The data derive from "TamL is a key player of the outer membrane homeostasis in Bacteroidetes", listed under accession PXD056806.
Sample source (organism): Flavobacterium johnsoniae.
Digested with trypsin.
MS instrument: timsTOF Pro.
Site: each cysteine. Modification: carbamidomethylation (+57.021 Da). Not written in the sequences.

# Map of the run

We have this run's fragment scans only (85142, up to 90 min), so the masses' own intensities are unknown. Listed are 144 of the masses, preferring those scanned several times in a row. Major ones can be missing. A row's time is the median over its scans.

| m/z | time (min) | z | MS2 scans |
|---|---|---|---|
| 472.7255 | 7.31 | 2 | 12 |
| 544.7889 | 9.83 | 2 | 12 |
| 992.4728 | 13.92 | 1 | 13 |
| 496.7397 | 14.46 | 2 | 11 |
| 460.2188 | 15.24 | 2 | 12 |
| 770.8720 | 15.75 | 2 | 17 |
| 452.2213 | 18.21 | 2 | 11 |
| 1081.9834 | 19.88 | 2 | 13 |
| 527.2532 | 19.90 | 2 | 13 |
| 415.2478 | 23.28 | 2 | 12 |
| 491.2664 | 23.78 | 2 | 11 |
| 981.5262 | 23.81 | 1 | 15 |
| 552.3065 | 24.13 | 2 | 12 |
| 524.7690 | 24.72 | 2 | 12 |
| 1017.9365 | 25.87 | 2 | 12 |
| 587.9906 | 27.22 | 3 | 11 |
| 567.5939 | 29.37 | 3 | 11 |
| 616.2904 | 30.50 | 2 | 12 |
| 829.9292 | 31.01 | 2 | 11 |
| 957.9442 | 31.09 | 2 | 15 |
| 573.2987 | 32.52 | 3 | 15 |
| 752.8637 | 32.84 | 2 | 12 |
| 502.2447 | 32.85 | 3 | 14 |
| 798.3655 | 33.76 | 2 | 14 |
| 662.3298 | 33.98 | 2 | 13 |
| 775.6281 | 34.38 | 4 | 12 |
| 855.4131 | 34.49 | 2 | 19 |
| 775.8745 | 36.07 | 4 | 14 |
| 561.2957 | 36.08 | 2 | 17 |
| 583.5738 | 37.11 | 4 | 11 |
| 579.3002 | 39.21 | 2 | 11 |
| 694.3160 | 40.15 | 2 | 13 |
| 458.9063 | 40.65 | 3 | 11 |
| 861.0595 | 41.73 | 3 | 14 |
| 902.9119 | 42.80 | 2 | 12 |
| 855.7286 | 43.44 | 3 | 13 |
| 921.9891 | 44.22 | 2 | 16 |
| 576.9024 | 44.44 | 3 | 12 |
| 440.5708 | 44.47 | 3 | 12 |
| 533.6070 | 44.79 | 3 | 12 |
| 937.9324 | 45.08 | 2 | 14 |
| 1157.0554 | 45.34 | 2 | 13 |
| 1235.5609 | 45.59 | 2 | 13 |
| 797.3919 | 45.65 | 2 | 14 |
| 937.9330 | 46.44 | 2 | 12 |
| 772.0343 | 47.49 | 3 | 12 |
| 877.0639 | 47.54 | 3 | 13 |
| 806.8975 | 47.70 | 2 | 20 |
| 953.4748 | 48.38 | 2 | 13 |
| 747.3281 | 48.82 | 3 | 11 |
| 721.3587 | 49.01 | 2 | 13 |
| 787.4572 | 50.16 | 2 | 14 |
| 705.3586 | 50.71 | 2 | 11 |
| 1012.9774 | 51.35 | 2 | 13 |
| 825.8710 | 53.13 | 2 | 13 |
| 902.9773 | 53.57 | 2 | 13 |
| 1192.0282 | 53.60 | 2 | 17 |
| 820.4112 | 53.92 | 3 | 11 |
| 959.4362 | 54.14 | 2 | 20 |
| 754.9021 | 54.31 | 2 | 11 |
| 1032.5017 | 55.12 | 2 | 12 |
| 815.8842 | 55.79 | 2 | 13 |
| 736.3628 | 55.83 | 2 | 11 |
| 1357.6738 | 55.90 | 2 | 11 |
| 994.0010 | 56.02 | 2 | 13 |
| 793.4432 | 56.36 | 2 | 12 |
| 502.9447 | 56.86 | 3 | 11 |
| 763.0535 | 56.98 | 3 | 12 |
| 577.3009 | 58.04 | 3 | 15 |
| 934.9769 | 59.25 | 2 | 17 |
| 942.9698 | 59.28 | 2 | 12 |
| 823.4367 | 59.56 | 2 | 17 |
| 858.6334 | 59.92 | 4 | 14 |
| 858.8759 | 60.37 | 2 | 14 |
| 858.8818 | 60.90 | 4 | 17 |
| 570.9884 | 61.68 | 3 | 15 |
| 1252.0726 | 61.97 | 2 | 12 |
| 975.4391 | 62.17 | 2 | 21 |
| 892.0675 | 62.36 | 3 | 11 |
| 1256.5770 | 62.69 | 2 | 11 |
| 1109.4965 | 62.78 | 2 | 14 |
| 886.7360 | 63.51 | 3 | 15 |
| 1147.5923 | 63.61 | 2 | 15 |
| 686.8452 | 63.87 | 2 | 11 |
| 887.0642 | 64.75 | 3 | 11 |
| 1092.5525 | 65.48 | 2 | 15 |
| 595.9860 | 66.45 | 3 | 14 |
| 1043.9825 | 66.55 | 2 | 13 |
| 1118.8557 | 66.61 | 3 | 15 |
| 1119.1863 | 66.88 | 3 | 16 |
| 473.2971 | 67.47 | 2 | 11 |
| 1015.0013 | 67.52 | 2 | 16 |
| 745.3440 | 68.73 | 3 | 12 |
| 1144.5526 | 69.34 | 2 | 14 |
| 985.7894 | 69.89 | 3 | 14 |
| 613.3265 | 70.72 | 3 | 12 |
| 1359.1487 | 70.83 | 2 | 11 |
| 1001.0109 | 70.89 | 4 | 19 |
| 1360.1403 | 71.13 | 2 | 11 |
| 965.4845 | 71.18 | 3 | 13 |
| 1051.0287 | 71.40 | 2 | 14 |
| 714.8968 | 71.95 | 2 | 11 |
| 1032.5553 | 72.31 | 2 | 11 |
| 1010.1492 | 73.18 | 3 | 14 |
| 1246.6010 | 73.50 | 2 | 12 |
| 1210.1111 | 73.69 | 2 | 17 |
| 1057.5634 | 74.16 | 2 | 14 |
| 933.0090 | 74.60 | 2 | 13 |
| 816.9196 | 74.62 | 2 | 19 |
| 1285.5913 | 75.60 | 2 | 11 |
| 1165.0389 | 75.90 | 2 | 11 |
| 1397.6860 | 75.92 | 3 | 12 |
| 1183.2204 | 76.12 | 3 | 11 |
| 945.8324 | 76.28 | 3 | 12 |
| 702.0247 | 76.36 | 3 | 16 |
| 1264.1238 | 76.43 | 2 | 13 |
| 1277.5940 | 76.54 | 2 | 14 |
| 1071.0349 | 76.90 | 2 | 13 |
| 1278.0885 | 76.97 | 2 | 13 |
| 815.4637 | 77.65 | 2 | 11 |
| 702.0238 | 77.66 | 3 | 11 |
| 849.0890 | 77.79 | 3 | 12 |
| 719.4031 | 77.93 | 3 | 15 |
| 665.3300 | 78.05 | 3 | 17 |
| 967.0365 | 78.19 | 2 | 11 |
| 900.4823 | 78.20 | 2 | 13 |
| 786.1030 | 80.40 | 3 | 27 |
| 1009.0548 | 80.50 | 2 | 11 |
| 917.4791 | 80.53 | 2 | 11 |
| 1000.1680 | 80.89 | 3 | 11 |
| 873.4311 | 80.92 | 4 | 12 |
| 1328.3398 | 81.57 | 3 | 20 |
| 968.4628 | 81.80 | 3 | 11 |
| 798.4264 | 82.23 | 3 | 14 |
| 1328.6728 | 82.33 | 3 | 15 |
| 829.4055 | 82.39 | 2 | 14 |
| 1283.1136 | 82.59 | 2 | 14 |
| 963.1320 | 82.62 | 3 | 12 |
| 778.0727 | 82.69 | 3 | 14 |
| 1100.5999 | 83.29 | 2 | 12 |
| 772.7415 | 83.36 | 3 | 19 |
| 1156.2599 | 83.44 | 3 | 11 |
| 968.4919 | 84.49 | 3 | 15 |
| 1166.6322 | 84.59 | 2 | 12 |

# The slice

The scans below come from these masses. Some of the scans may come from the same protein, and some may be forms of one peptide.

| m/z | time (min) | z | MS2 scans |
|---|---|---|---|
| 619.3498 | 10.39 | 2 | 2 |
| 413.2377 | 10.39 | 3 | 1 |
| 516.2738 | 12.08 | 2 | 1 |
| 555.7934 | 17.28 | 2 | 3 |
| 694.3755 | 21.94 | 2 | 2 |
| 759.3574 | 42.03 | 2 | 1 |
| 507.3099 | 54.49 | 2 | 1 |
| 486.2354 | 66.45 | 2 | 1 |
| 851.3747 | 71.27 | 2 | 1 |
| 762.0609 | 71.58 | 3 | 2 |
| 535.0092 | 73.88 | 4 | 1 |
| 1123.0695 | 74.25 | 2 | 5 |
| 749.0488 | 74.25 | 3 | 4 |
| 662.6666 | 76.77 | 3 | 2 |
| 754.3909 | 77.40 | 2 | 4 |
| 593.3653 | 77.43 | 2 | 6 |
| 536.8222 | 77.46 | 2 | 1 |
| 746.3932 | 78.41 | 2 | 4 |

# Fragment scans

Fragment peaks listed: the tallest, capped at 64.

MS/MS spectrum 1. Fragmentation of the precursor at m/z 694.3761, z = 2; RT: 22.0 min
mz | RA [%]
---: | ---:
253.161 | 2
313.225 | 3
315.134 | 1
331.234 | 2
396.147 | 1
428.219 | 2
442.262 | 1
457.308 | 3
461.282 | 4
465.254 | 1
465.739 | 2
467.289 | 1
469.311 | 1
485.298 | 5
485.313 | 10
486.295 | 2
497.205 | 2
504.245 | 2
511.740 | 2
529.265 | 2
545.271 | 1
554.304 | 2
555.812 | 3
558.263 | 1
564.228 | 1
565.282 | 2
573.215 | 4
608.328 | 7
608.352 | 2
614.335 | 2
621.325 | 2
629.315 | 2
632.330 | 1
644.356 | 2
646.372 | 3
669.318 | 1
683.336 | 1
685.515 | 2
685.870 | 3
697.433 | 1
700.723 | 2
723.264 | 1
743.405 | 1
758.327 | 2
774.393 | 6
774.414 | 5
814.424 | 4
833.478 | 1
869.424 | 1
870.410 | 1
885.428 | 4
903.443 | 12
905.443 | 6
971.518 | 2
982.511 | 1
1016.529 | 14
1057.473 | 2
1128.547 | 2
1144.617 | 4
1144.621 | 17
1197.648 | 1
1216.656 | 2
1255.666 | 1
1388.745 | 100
Peptide call: TAAKIEEANEALK
Conf.: 99%
Source protein: Small ribosomal subunit protein uS2 (rpsB, A5FJG9)
Explained peaks: 313.225 [y3-H2O]; 331.234 [y3]; 442.262 [y4-H2O]; 467.289 [b5-H2O]; 485.313 [b5]; 529.265 [b10++]; 608.328 [y11++]; 621.325 [b12++]; 685.870 [p-NH3++]; 743.405 [b7]; 774.393 [y7]; 814.424 [b8]; 885.428 [y8-H2O]; 903.443 [y8]; 1016.529 [y9]; 1128.547 [b11]; 1144.621 [y10]; 1197.648 [y11-H2O]

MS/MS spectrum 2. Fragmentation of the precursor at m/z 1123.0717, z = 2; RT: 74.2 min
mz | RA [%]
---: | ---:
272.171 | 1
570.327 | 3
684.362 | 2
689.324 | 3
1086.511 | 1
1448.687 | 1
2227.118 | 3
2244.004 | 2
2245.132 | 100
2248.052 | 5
Peptide call: EAQKLNIPVFAMVDTNSDPR
Conf.: 90%
Source protein: Small ribosomal subunit protein uS2 (rpsB, A5FJG9)
Explained peaks: 272.171 [y2]; 570.327 [b5]; 684.362 [b6]; 689.324 [y6]; 1448.687 [y13]; 2245.132 [p]

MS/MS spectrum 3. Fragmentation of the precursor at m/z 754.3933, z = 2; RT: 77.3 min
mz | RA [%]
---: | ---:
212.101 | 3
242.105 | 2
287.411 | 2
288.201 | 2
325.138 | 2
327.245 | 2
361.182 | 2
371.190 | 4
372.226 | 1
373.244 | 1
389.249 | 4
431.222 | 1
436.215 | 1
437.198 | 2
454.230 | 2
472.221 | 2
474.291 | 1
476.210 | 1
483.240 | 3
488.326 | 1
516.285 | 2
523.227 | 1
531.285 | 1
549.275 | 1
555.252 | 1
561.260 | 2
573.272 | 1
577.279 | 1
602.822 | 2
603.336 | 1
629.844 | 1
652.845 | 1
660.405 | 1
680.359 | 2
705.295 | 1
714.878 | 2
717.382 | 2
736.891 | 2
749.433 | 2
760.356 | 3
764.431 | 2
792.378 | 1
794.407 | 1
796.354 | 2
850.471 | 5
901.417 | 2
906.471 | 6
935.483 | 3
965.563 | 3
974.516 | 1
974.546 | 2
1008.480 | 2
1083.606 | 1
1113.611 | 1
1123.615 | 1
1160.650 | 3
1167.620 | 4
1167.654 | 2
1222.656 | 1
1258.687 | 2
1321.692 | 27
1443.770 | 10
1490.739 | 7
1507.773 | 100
Peptide call: WPGGM(+15.99)LTNFVTIR
Conf.: 99%
Source protein: Small ribosomal subunit protein uS2 (rpsB, A5FJG9)
Explained peaks: 288.201 [y2]; 372.226 [y3-NH3]; 389.249 [y3]; 488.326 [y4]; 652.845 [y12-NH3++]; 749.433 [y6]; 850.471 [y7]; 1167.620 [y10]; 1321.692 [y12]; 1507.773 [p]

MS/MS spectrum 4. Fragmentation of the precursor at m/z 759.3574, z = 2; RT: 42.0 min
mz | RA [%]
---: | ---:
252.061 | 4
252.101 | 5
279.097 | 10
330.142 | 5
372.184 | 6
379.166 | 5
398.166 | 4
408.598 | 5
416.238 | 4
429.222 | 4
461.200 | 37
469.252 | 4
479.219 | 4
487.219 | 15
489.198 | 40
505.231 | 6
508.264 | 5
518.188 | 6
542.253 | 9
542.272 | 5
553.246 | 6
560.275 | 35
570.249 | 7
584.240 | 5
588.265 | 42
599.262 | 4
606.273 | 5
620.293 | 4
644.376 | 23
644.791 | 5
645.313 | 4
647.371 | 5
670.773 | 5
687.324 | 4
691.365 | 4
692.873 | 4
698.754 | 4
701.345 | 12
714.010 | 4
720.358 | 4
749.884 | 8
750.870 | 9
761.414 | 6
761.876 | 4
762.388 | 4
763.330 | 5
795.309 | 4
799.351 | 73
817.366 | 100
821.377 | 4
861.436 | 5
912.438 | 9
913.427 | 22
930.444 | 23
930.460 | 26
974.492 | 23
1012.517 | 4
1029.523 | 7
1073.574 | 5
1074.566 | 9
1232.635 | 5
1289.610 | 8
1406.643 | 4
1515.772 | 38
Peptide call: EVD(-18.01)YVIPANDDASK
Conf.: 35%
Other contenders: something else (65%)
Source protein: Small ribosomal subunit protein uS2 (rpsB, A5FJG9), if the peptide is right
Explained peaks: 398.166 [internal-PAND]; 461.200 [a4]; 489.198 [b4]; 560.275 [a5]; 570.249 [b5-H2O]; 588.265 [b5]; 645.313 [y12++]; 701.345 [b6]; 799.351 [y8-H2O]; 817.366 [y8]; 912.438 [y9-H2O]; 913.427 [y9-NH3]; 930.460 [y9]; 1029.523 [y10]; 1289.610 [y12]

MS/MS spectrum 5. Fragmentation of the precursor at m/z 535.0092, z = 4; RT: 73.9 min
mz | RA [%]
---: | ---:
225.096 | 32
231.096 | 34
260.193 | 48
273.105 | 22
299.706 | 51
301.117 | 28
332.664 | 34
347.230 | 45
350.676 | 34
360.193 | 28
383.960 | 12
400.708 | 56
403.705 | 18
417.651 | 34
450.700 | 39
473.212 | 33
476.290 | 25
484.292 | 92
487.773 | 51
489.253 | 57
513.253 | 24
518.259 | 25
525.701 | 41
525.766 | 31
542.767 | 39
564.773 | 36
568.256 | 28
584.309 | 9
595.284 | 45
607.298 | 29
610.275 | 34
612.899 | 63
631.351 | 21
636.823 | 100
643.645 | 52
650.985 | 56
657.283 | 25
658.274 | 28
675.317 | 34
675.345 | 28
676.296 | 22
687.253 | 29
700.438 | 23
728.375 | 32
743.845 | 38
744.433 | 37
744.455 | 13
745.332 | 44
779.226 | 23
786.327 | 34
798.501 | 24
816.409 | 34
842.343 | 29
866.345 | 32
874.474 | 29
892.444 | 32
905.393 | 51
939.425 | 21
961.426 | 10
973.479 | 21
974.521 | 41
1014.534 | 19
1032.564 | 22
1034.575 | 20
Peptide call: ATSFTHAMQMGTEIFHSLK
Conf.: 90%
Source protein: Enolase (eno, A5FN12)
Explained peaks: 260.193 [y2]; 347.230 [y3]; 473.212 [internal-SFTH]; 484.292 [y4]; 487.773 [y8++]; 631.351 [y5]; 636.823 [y11-H2O++]; 744.433 [y6]; 745.332 [b14-NH3++]; 939.425 [b17++]; 974.521 [y8]; 1014.534 [y9-NH3]

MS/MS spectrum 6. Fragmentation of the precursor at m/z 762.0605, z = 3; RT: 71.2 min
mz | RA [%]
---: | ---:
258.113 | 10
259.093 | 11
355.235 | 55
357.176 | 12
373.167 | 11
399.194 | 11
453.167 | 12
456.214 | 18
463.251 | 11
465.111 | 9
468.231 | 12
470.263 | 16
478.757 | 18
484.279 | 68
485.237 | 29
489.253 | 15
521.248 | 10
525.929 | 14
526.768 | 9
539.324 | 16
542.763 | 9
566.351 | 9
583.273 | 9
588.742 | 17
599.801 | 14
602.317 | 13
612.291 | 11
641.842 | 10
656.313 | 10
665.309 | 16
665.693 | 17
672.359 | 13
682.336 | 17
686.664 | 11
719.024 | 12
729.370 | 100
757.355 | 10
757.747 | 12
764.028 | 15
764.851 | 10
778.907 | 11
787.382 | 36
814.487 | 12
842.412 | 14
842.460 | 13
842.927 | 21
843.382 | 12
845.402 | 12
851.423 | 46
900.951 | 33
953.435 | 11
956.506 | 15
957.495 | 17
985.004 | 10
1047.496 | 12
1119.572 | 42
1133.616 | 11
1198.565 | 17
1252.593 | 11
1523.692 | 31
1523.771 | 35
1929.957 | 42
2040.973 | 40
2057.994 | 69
Peptide call: IIQEVQPDEIYNLGAMSHVK
Conf.: 99%
Source protein: GDP-mannose 4,6-dehydratase (gmd, A0A1M5L362)
Explained peaks: 355.235 [b3]; 357.176 [internal-QEV]; 470.263 [internal-IQEV]; 478.757 [y9++]; 484.279 [b4]; 485.237 [internal-QEVQ]; 672.359 [y6]; 729.370 [y7]; 787.382 [y14++]; 842.412 [y15-H2O++]; 842.460 [y8]; 851.423 [y15++]; 900.951 [y16++]; 956.506 [y9]; 1119.572 [y10]; 1929.957 [y17]; 2040.973 [y18-NH3]; 2057.994 [y18]

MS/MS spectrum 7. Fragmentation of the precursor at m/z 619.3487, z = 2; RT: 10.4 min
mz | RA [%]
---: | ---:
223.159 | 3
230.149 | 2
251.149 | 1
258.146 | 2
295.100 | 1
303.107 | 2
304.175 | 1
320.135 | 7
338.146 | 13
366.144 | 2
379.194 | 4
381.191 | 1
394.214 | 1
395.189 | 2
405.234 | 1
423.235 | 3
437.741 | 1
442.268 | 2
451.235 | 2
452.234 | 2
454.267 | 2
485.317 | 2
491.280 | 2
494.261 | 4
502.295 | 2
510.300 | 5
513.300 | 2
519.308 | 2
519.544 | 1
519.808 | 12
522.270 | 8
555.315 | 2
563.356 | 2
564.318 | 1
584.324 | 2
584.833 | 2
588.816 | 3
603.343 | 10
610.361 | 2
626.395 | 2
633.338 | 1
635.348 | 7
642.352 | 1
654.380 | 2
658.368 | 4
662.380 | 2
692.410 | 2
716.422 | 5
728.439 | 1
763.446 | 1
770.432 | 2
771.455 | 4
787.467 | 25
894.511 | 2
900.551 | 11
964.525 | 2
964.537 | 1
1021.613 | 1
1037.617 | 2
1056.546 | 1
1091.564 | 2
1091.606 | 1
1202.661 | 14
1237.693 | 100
Peptide call: AEHIAIKEAQK
Conf.: 99%
Source protein: Small ribosomal subunit protein uS2 (rpsB, A5FJG9)
Explained peaks: 258.146 [y2-NH3]; 320.135 [b3-H2O]; 338.146 [b3]; 423.235 [a4]; 437.741 [b8-H2O++]; 442.268 [y8-NH3++]; 451.235 [b4]; 510.300 [y9-H2O++]; 519.308 [y9++]; 522.270 [b5]; 603.343 [y5]; 635.348 [b6]; 716.422 [y6]; 763.446 [b7]; 770.432 [y7-NH3]; 787.467 [y7]; 900.551 [y8]; 1037.617 [y9]; 1091.564 [b10]; 1237.693 [p]

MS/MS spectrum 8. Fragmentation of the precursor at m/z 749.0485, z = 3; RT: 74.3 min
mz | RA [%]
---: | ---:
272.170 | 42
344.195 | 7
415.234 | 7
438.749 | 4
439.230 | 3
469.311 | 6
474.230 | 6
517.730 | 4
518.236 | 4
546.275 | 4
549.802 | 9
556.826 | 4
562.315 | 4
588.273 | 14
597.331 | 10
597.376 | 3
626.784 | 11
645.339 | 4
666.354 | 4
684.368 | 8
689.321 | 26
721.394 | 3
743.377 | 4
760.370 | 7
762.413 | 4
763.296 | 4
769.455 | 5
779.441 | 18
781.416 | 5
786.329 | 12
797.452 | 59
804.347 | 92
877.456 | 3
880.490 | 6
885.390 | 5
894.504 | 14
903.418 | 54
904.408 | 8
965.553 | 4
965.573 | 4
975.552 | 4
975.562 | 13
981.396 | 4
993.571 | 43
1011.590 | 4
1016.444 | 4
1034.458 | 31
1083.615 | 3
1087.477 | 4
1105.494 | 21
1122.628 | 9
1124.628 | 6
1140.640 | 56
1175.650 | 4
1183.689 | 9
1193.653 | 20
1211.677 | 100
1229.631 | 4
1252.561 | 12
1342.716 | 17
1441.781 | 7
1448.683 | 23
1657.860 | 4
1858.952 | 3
The same neutral mass as scan 2, at another charge and at about the same time. Recurring here: scan 2's b6, y2, y6 and y13.
Peptide call: EAQKLNIPVFAMVDTNSDPR
Conf.: 99%
Source protein: Small ribosomal subunit protein uS2 (rpsB, A5FJG9)
Explained peaks: 272.170 [y2]; 344.195 [internal-PVF]; 415.234 [internal-PVFA]; 438.749 [b8-H2O++]; 439.230 [b4-H2O]; 469.311 [internal-KLNI]; 474.230 [y4]; 517.730 [y9++]; 518.236 [y9++ isotope]; 546.275 [internal-PVFAM]; 562.315 [b10-NH3++]; 588.273 [y5]; 597.331 [b11-H2O++]; 626.784 [y11++]; 645.339 [internal-PVFAMV]; 666.354 [b6-H2O]; 684.368 [b6]; 689.321 [y6]; 721.394 [b13++]; 743.377 [p-NH3+++]; 769.455 [a7]; 779.441 [b7-H2O]; 797.452 [b7]; 804.347 [y7]; 877.456 [b16-H2O++]; 894.504 [b8]; 903.418 [y8]; 965.573 [a9]; 975.562 [b9-H2O]; 993.571 [b9]; 1016.444 [y9-H2O]; 1034.458 [y9]; 1087.477 [y10-H2O]; 1105.494 [y10]; 1122.628 [b10-H2O]; 1140.640 [b10]; 1183.689 [a11]; 1211.677 [b11]; 1252.561 [y11]; 1342.716 [b12]; 1441.781 [b13]; 1448.683 [y13]; 1657.860 [b15]

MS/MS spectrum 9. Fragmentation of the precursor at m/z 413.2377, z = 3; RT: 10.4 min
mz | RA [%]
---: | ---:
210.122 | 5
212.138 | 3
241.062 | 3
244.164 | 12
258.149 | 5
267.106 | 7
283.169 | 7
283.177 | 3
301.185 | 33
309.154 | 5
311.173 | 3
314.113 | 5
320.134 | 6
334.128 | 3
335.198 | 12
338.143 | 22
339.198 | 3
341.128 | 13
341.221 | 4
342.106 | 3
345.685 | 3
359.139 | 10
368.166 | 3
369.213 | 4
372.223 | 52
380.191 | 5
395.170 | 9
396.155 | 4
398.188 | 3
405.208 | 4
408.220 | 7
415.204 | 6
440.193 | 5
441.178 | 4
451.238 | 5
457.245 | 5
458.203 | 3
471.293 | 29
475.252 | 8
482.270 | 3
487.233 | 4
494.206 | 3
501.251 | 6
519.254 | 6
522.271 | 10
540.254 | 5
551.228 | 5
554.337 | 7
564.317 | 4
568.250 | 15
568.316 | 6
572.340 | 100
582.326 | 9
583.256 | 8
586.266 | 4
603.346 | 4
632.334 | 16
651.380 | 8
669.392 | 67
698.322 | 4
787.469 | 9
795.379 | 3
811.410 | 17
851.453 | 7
The same neutral mass as scan 7, in a different charge state and at about the same time. Recurring here: scan 7's b3, b4, b5, y5 and y7.
Peptide call: AEHIAIKEAQK
Conf.: 90%
Source protein: Small ribosomal subunit protein uS2 (rpsB, A5FJG9)
Explained peaks: 258.149 [y2-NH3]; 320.134 [b3-H2O]; 338.143 [b3]; 451.238 [b4]; 457.245 [y4-H2O]; 475.252 [y4]; 482.270 [b9++]; 522.271 [b5]; 603.346 [y5]; 787.469 [y7]

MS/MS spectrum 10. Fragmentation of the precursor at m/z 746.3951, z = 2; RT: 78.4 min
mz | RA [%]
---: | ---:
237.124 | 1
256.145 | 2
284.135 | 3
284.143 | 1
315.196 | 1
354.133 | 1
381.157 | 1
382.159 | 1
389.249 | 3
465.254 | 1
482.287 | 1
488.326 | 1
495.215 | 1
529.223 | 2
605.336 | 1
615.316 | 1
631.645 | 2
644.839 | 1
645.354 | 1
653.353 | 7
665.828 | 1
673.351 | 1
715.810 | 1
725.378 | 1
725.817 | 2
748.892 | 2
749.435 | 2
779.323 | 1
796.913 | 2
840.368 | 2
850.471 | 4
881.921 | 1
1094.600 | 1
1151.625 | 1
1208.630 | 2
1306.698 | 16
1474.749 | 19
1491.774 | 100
Relative to scan 3, this peptide measures about 16.00 Da lighter. Recurring here: that scan's y3, y4, y6 and y7. Shifted by that mass: scan 3's y10 to 1151.625.
Peptide call: WPGGMLTNFVTIR
Conf.: 99%
Source protein: Small ribosomal subunit protein uS2 (rpsB, A5FJG9)
Explained peaks: 256.145 [a2]; 284.143 [b2]; 389.249 [y3]; 482.287 [y8++]; 488.326 [y4]; 529.223 [b5]; 644.839 [y12-NH3++]; 653.353 [y12++]; 749.435 [y6]; 840.368 [b8-NH3]; 850.471 [y7]; 1094.600 [y9]; 1151.625 [y10]; 1208.630 [y11]; 1491.774 [p]

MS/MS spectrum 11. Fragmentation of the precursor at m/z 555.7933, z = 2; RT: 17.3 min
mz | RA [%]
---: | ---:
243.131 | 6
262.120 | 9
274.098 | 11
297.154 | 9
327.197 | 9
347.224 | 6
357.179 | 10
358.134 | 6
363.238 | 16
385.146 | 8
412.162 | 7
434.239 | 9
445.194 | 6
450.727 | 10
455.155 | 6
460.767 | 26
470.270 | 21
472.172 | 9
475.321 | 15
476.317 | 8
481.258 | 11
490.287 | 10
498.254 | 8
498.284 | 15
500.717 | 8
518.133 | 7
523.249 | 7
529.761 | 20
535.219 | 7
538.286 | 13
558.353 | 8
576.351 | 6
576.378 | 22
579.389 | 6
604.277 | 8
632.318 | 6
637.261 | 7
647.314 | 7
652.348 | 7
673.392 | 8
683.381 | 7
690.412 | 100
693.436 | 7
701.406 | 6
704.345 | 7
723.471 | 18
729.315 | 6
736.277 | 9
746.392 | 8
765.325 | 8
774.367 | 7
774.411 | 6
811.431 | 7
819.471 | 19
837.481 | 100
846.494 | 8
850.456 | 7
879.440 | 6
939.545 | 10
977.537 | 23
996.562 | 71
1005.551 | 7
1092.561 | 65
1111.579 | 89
Peptide call: DGTFNTLSKK
Conf.: 99%
Source protein: Small ribosomal subunit protein uS2 (rpsB, A5FJG9)
Explained peaks: 274.098 [b3]; 460.767 [y8-H2O++]; 475.321 [y4]; 498.284 [y9++]; 535.219 [b5]; 558.353 [y5-H2O]; 576.378 [y5]; 673.392 [y6-NH3]; 690.412 [y6]; 819.471 [y7-H2O]; 837.481 [y7]; 977.537 [y9-H2O]

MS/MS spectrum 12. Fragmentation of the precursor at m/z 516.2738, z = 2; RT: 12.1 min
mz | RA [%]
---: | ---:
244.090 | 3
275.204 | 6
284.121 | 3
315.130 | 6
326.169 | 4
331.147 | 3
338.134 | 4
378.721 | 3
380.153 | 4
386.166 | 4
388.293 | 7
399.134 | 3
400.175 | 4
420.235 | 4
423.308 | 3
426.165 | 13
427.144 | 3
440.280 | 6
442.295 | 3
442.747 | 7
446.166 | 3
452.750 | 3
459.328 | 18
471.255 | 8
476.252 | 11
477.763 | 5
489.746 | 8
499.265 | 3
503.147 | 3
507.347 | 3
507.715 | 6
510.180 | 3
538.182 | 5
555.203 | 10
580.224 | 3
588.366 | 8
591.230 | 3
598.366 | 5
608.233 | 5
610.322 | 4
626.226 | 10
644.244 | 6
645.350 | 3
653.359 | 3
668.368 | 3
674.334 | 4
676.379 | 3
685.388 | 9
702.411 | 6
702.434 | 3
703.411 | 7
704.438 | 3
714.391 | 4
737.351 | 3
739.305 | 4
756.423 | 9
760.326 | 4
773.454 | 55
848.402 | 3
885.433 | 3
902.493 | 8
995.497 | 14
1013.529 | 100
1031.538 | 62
Peptide call: EEANEALKK
Conf.: 99%
Source protein: Small ribosomal subunit protein uS2 (rpsB, A5FJG9)
Explained peaks: 275.204 [y2]; 315.130 [internal-EAN]; 378.721 [y7-NH3++]; 386.166 [internal-ANEA]; 388.293 [y3]; 426.165 [b4-H2O]; 427.144 [b4-NH3]; 442.295 [y4-NH3]; 442.747 [y8-H2O++]; 459.328 [y4]; 555.203 [b5-H2O]; 588.366 [y5]; 644.244 [b6]; 685.388 [y6-NH3]; 702.411 [y6]; 756.423 [y7-NH3]; 773.454 [y7]; 885.433 [b8]; 902.493 [y8]; 1031.538 [p]

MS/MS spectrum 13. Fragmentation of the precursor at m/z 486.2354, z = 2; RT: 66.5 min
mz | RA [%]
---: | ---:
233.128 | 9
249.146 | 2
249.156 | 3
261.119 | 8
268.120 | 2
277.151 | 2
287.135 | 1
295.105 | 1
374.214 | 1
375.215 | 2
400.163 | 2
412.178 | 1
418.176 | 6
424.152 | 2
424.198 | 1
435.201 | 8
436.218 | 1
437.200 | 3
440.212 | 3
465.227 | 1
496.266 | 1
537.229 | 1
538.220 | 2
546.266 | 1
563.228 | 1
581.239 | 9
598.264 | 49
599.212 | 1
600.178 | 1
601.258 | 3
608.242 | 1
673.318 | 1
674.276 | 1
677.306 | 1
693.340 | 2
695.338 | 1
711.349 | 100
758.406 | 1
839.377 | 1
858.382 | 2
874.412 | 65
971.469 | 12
Peptide call: PYIYMER
Conf.: 99%
Source protein: Small ribosomal subunit protein uS2 (rpsB, A5FJG9)
Explained peaks: 233.128 [a2]; 287.135 [y2-NH3]; 418.176 [y3-NH3]; 424.152 [internal-YME]; 435.201 [y3]; 581.239 [y4-NH3]; 598.264 [y4]; 693.340 [y5-H2O]; 711.349 [y5]; 874.412 [y6]; 971.469 [p]

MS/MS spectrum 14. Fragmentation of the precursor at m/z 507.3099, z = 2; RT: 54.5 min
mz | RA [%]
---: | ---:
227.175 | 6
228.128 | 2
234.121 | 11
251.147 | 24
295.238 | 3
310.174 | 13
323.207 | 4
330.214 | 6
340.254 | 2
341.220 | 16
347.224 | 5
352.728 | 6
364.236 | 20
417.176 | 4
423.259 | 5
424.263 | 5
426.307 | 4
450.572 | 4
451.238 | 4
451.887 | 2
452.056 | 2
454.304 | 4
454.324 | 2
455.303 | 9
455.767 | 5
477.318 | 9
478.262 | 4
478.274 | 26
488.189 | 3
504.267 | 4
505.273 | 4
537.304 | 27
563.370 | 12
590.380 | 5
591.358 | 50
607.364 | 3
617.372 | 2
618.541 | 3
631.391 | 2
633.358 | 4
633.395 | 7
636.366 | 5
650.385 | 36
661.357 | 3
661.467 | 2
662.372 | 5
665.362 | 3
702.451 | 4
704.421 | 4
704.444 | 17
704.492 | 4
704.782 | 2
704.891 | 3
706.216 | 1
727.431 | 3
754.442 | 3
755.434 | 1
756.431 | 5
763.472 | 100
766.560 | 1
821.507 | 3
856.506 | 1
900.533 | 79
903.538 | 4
Peptide call: IHIINLYK
Conf.: 99%
Source protein: Small ribosomal subunit protein uS2 (rpsB, A5FJG9)
Explained peaks: 227.175 [internal-II]; 251.147 [b2]; 310.174 [y2]; 341.220 [internal-IIN]; 352.728 [b6++]; 364.236 [b3]; 423.259 [y3]; 454.304 [internal-IINL]; 477.318 [b4]; 478.274 [internal-HIIN]; 537.304 [y4]; 563.370 [a5]; 591.358 [b5]; 633.358 [y5-NH3]; 650.385 [y5]; 704.444 [b6]; 763.472 [y6]; 900.533 [y7]

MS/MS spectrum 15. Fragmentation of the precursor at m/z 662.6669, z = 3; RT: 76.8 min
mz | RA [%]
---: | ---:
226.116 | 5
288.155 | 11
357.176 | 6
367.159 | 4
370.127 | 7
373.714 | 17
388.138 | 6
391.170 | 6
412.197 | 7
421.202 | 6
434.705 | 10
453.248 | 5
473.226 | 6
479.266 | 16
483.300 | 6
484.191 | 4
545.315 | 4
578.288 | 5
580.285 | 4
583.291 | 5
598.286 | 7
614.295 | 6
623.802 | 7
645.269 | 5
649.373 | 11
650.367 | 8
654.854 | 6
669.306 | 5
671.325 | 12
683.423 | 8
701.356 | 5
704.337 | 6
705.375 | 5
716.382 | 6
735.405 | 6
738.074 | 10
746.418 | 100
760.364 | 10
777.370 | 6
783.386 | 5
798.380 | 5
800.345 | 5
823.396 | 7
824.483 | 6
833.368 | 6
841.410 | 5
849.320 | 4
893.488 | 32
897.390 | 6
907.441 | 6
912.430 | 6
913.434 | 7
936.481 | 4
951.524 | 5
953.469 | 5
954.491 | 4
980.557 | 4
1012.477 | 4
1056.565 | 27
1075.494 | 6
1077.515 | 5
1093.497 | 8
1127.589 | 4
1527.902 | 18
Peptide call: IEEELGSTAYFPGLNAFK
Conf.: 90%
Source protein: Enolase (eno, A5FN12)
Explained peaks: 370.127 [internal-EEE-H2O]; 373.714 [y7++]; 388.138 [internal-EEE]; 453.248 [internal-PGLNA]; 479.266 [y4]; 614.295 [b5]; 649.373 [y6]; 671.325 [b6]; 746.418 [y7]; 841.410 [b8-H2O]; 893.488 [y8]; 912.430 [b9-H2O]; 913.434 [b9-H2O isotope]; 1056.565 [y9]; 1075.494 [b10-H2O]; 1093.497 [b10]; 1127.589 [y10]

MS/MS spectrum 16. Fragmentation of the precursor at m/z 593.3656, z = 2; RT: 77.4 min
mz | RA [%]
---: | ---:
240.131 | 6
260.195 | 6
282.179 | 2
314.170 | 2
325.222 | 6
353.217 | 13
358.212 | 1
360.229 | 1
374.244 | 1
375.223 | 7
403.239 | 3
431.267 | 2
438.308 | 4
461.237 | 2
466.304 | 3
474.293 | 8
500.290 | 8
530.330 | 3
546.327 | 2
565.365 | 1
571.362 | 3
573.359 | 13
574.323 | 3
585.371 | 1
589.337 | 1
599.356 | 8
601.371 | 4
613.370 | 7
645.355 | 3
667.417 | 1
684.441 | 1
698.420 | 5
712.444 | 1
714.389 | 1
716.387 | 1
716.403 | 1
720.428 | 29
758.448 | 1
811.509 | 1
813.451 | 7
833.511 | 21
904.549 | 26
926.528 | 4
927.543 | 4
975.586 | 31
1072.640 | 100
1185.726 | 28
Peptide call: LPAALFVVDIK
Conf.: 99%
Source protein: Small ribosomal subunit protein uS2 (rpsB, A5FJG9)
Explained peaks: 260.195 [y2]; 282.179 [b3]; 314.170 [internal-VVD]; 325.222 [a4]; 353.217 [b4]; 360.229 [internal-LFV]; 375.223 [y3]; 431.267 [internal-ALFV]; 438.308 [a5]; 461.237 [internal-FVVD]; 466.304 [b5]; 474.293 [y4]; 500.290 [internal-PAALF]; 573.359 [y5]; 585.371 [a6]; 599.356 [internal-PAALFV]; 613.370 [b6]; 684.441 [a7]; 712.444 [b7]; 720.428 [y6]; 811.509 [b8]; 833.511 [y7]; 904.549 [y8]; 926.528 [b9]; 975.586 [y9]; 1072.640 [y10]; 1185.726 [p]

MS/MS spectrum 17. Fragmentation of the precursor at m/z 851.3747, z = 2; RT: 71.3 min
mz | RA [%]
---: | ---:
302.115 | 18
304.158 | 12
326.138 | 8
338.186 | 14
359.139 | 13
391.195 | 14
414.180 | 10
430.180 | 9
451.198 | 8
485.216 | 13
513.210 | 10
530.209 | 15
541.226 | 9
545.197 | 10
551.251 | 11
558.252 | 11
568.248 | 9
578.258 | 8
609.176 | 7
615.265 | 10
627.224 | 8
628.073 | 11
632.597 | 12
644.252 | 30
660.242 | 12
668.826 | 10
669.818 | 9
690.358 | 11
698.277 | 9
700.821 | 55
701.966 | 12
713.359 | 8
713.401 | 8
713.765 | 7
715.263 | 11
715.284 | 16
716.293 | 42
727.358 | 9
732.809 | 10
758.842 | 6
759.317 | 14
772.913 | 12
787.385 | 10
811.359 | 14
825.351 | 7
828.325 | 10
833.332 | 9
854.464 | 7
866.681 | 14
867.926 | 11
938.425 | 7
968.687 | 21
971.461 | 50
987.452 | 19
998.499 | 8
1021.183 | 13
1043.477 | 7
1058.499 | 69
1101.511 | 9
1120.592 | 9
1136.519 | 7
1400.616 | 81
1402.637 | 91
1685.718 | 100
Peptide call: WDPNMAPYIYM(+15.99)ER
Conf.: 99%
Source protein: Small ribosomal subunit protein uS2 (rpsB, A5FJG9)
Explained peaks: 302.115 [b2]; 304.158 [y2]; 414.180 [internal-PNMA]; 451.198 [y3]; 485.216 [a4]; 513.210 [b4]; 627.224 [b5-NH3]; 644.252 [b5]; 668.826 [y11-CH4SO++]; 700.821 [y11++]; 715.284 [b6]; 727.358 [y5]; 987.452 [y7]; 1058.499 [y8]; 1400.616 [y11]

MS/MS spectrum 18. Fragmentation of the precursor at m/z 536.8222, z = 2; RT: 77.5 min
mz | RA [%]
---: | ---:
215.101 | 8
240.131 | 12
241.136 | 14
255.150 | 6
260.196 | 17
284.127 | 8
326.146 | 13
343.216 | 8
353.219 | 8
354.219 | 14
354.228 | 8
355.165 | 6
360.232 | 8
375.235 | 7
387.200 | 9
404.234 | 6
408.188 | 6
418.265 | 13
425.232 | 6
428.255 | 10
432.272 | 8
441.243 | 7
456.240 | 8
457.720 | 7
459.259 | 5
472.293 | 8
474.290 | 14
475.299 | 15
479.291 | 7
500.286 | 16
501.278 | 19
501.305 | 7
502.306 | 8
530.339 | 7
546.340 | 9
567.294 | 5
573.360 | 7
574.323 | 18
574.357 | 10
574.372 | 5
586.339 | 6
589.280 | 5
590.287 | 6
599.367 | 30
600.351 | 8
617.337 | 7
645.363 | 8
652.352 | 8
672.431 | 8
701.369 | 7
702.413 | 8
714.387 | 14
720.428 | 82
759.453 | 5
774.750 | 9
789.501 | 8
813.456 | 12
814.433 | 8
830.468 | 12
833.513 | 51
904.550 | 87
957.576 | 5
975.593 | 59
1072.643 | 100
Relative to scan 16, the neutral mass is about 113.09 Da lighter. The peaks in common include that scan's y2, y4, y5, y6, y7, y8 and y9. Moved by the same mass: that scan's b4 to 240.131 (b3 here), b5 to 353.219 (b4 here), b6 to 500.286 (b5 here), b9 to 813.456 (b8 here).
Peptide call: PAALFVVDIK
Conf.: 99%
Source protein: Small ribosomal subunit protein uS2 (rpsB, A5FJG9)
Explained peaks: 215.101 [internal-VD]; 240.131 [b3]; 260.196 [y2]; 353.219 [b4]; 472.293 [a5]; 474.290 [y4]; 479.291 [y9-H2O++]; 500.286 [b5]; 573.360 [y5]; 702.413 [y6-H2O]; 720.428 [y6]; 813.456 [b8]; 833.513 [y7]; 904.550 [y8]; 957.576 [y9-H2O]; 975.593 [y9]; 1072.643 [p]

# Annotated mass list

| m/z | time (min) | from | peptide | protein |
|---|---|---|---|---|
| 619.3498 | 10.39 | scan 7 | AEHIAIKEAQK | rpsB |
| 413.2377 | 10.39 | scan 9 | AEHIAIKEAQK | rpsB |
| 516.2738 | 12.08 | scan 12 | EEANEALKK | rpsB |
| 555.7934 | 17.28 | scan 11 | DGTFNTLSKK | rpsB |
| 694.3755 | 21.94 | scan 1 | TAAKIEEANEALK | rpsB |
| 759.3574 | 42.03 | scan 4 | EVD(-18.01)YVIPANDDASK (only a guess) | rpsB, if the peptide is right |
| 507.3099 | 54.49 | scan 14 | IHIINLYK | rpsB |
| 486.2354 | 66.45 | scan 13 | PYIYMER | rpsB |
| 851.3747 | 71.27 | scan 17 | WDPNMAPYIYM(+15.99)ER | rpsB |
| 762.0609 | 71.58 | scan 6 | IIQEVQPDEIYNLGAMSHVK | gmd |
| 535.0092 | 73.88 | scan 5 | ATSFTHAMQMGTEIFHSLK | eno |
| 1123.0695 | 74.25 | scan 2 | EAQKLNIPVFAMVDTNSDPR | rpsB |
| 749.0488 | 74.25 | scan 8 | EAQKLNIPVFAMVDTNSDPR | rpsB |
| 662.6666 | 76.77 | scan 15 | IEEELGSTAYFPGLNAFK | eno |
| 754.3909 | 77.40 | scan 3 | WPGGM(+15.99)LTNFVTIR | rpsB |
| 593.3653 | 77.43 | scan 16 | LPAALFVVDIK | rpsB |
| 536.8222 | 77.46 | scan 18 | PAALFVVDIK | rpsB |
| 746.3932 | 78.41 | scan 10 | WPGGMLTNFVTIR | rpsB |

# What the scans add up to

- Scans 1, 2, 3, 7, 8, 9, 10, 11, 12, 13, 14, 16, 17 and 18: 11 peptides of Small ribosomal subunit protein uS2 (rpsB, A5FJG9). These scans cover residues 24-36, 39-60, 97-109, 124-133 and 158-195 of its 254 residues. Scan 4 may belong here too.
- Scans 5 and 15: 2 peptides of Enolase (eno, A5FN12). These scans cover residues 171-189 and 411-428 of its 430 residues.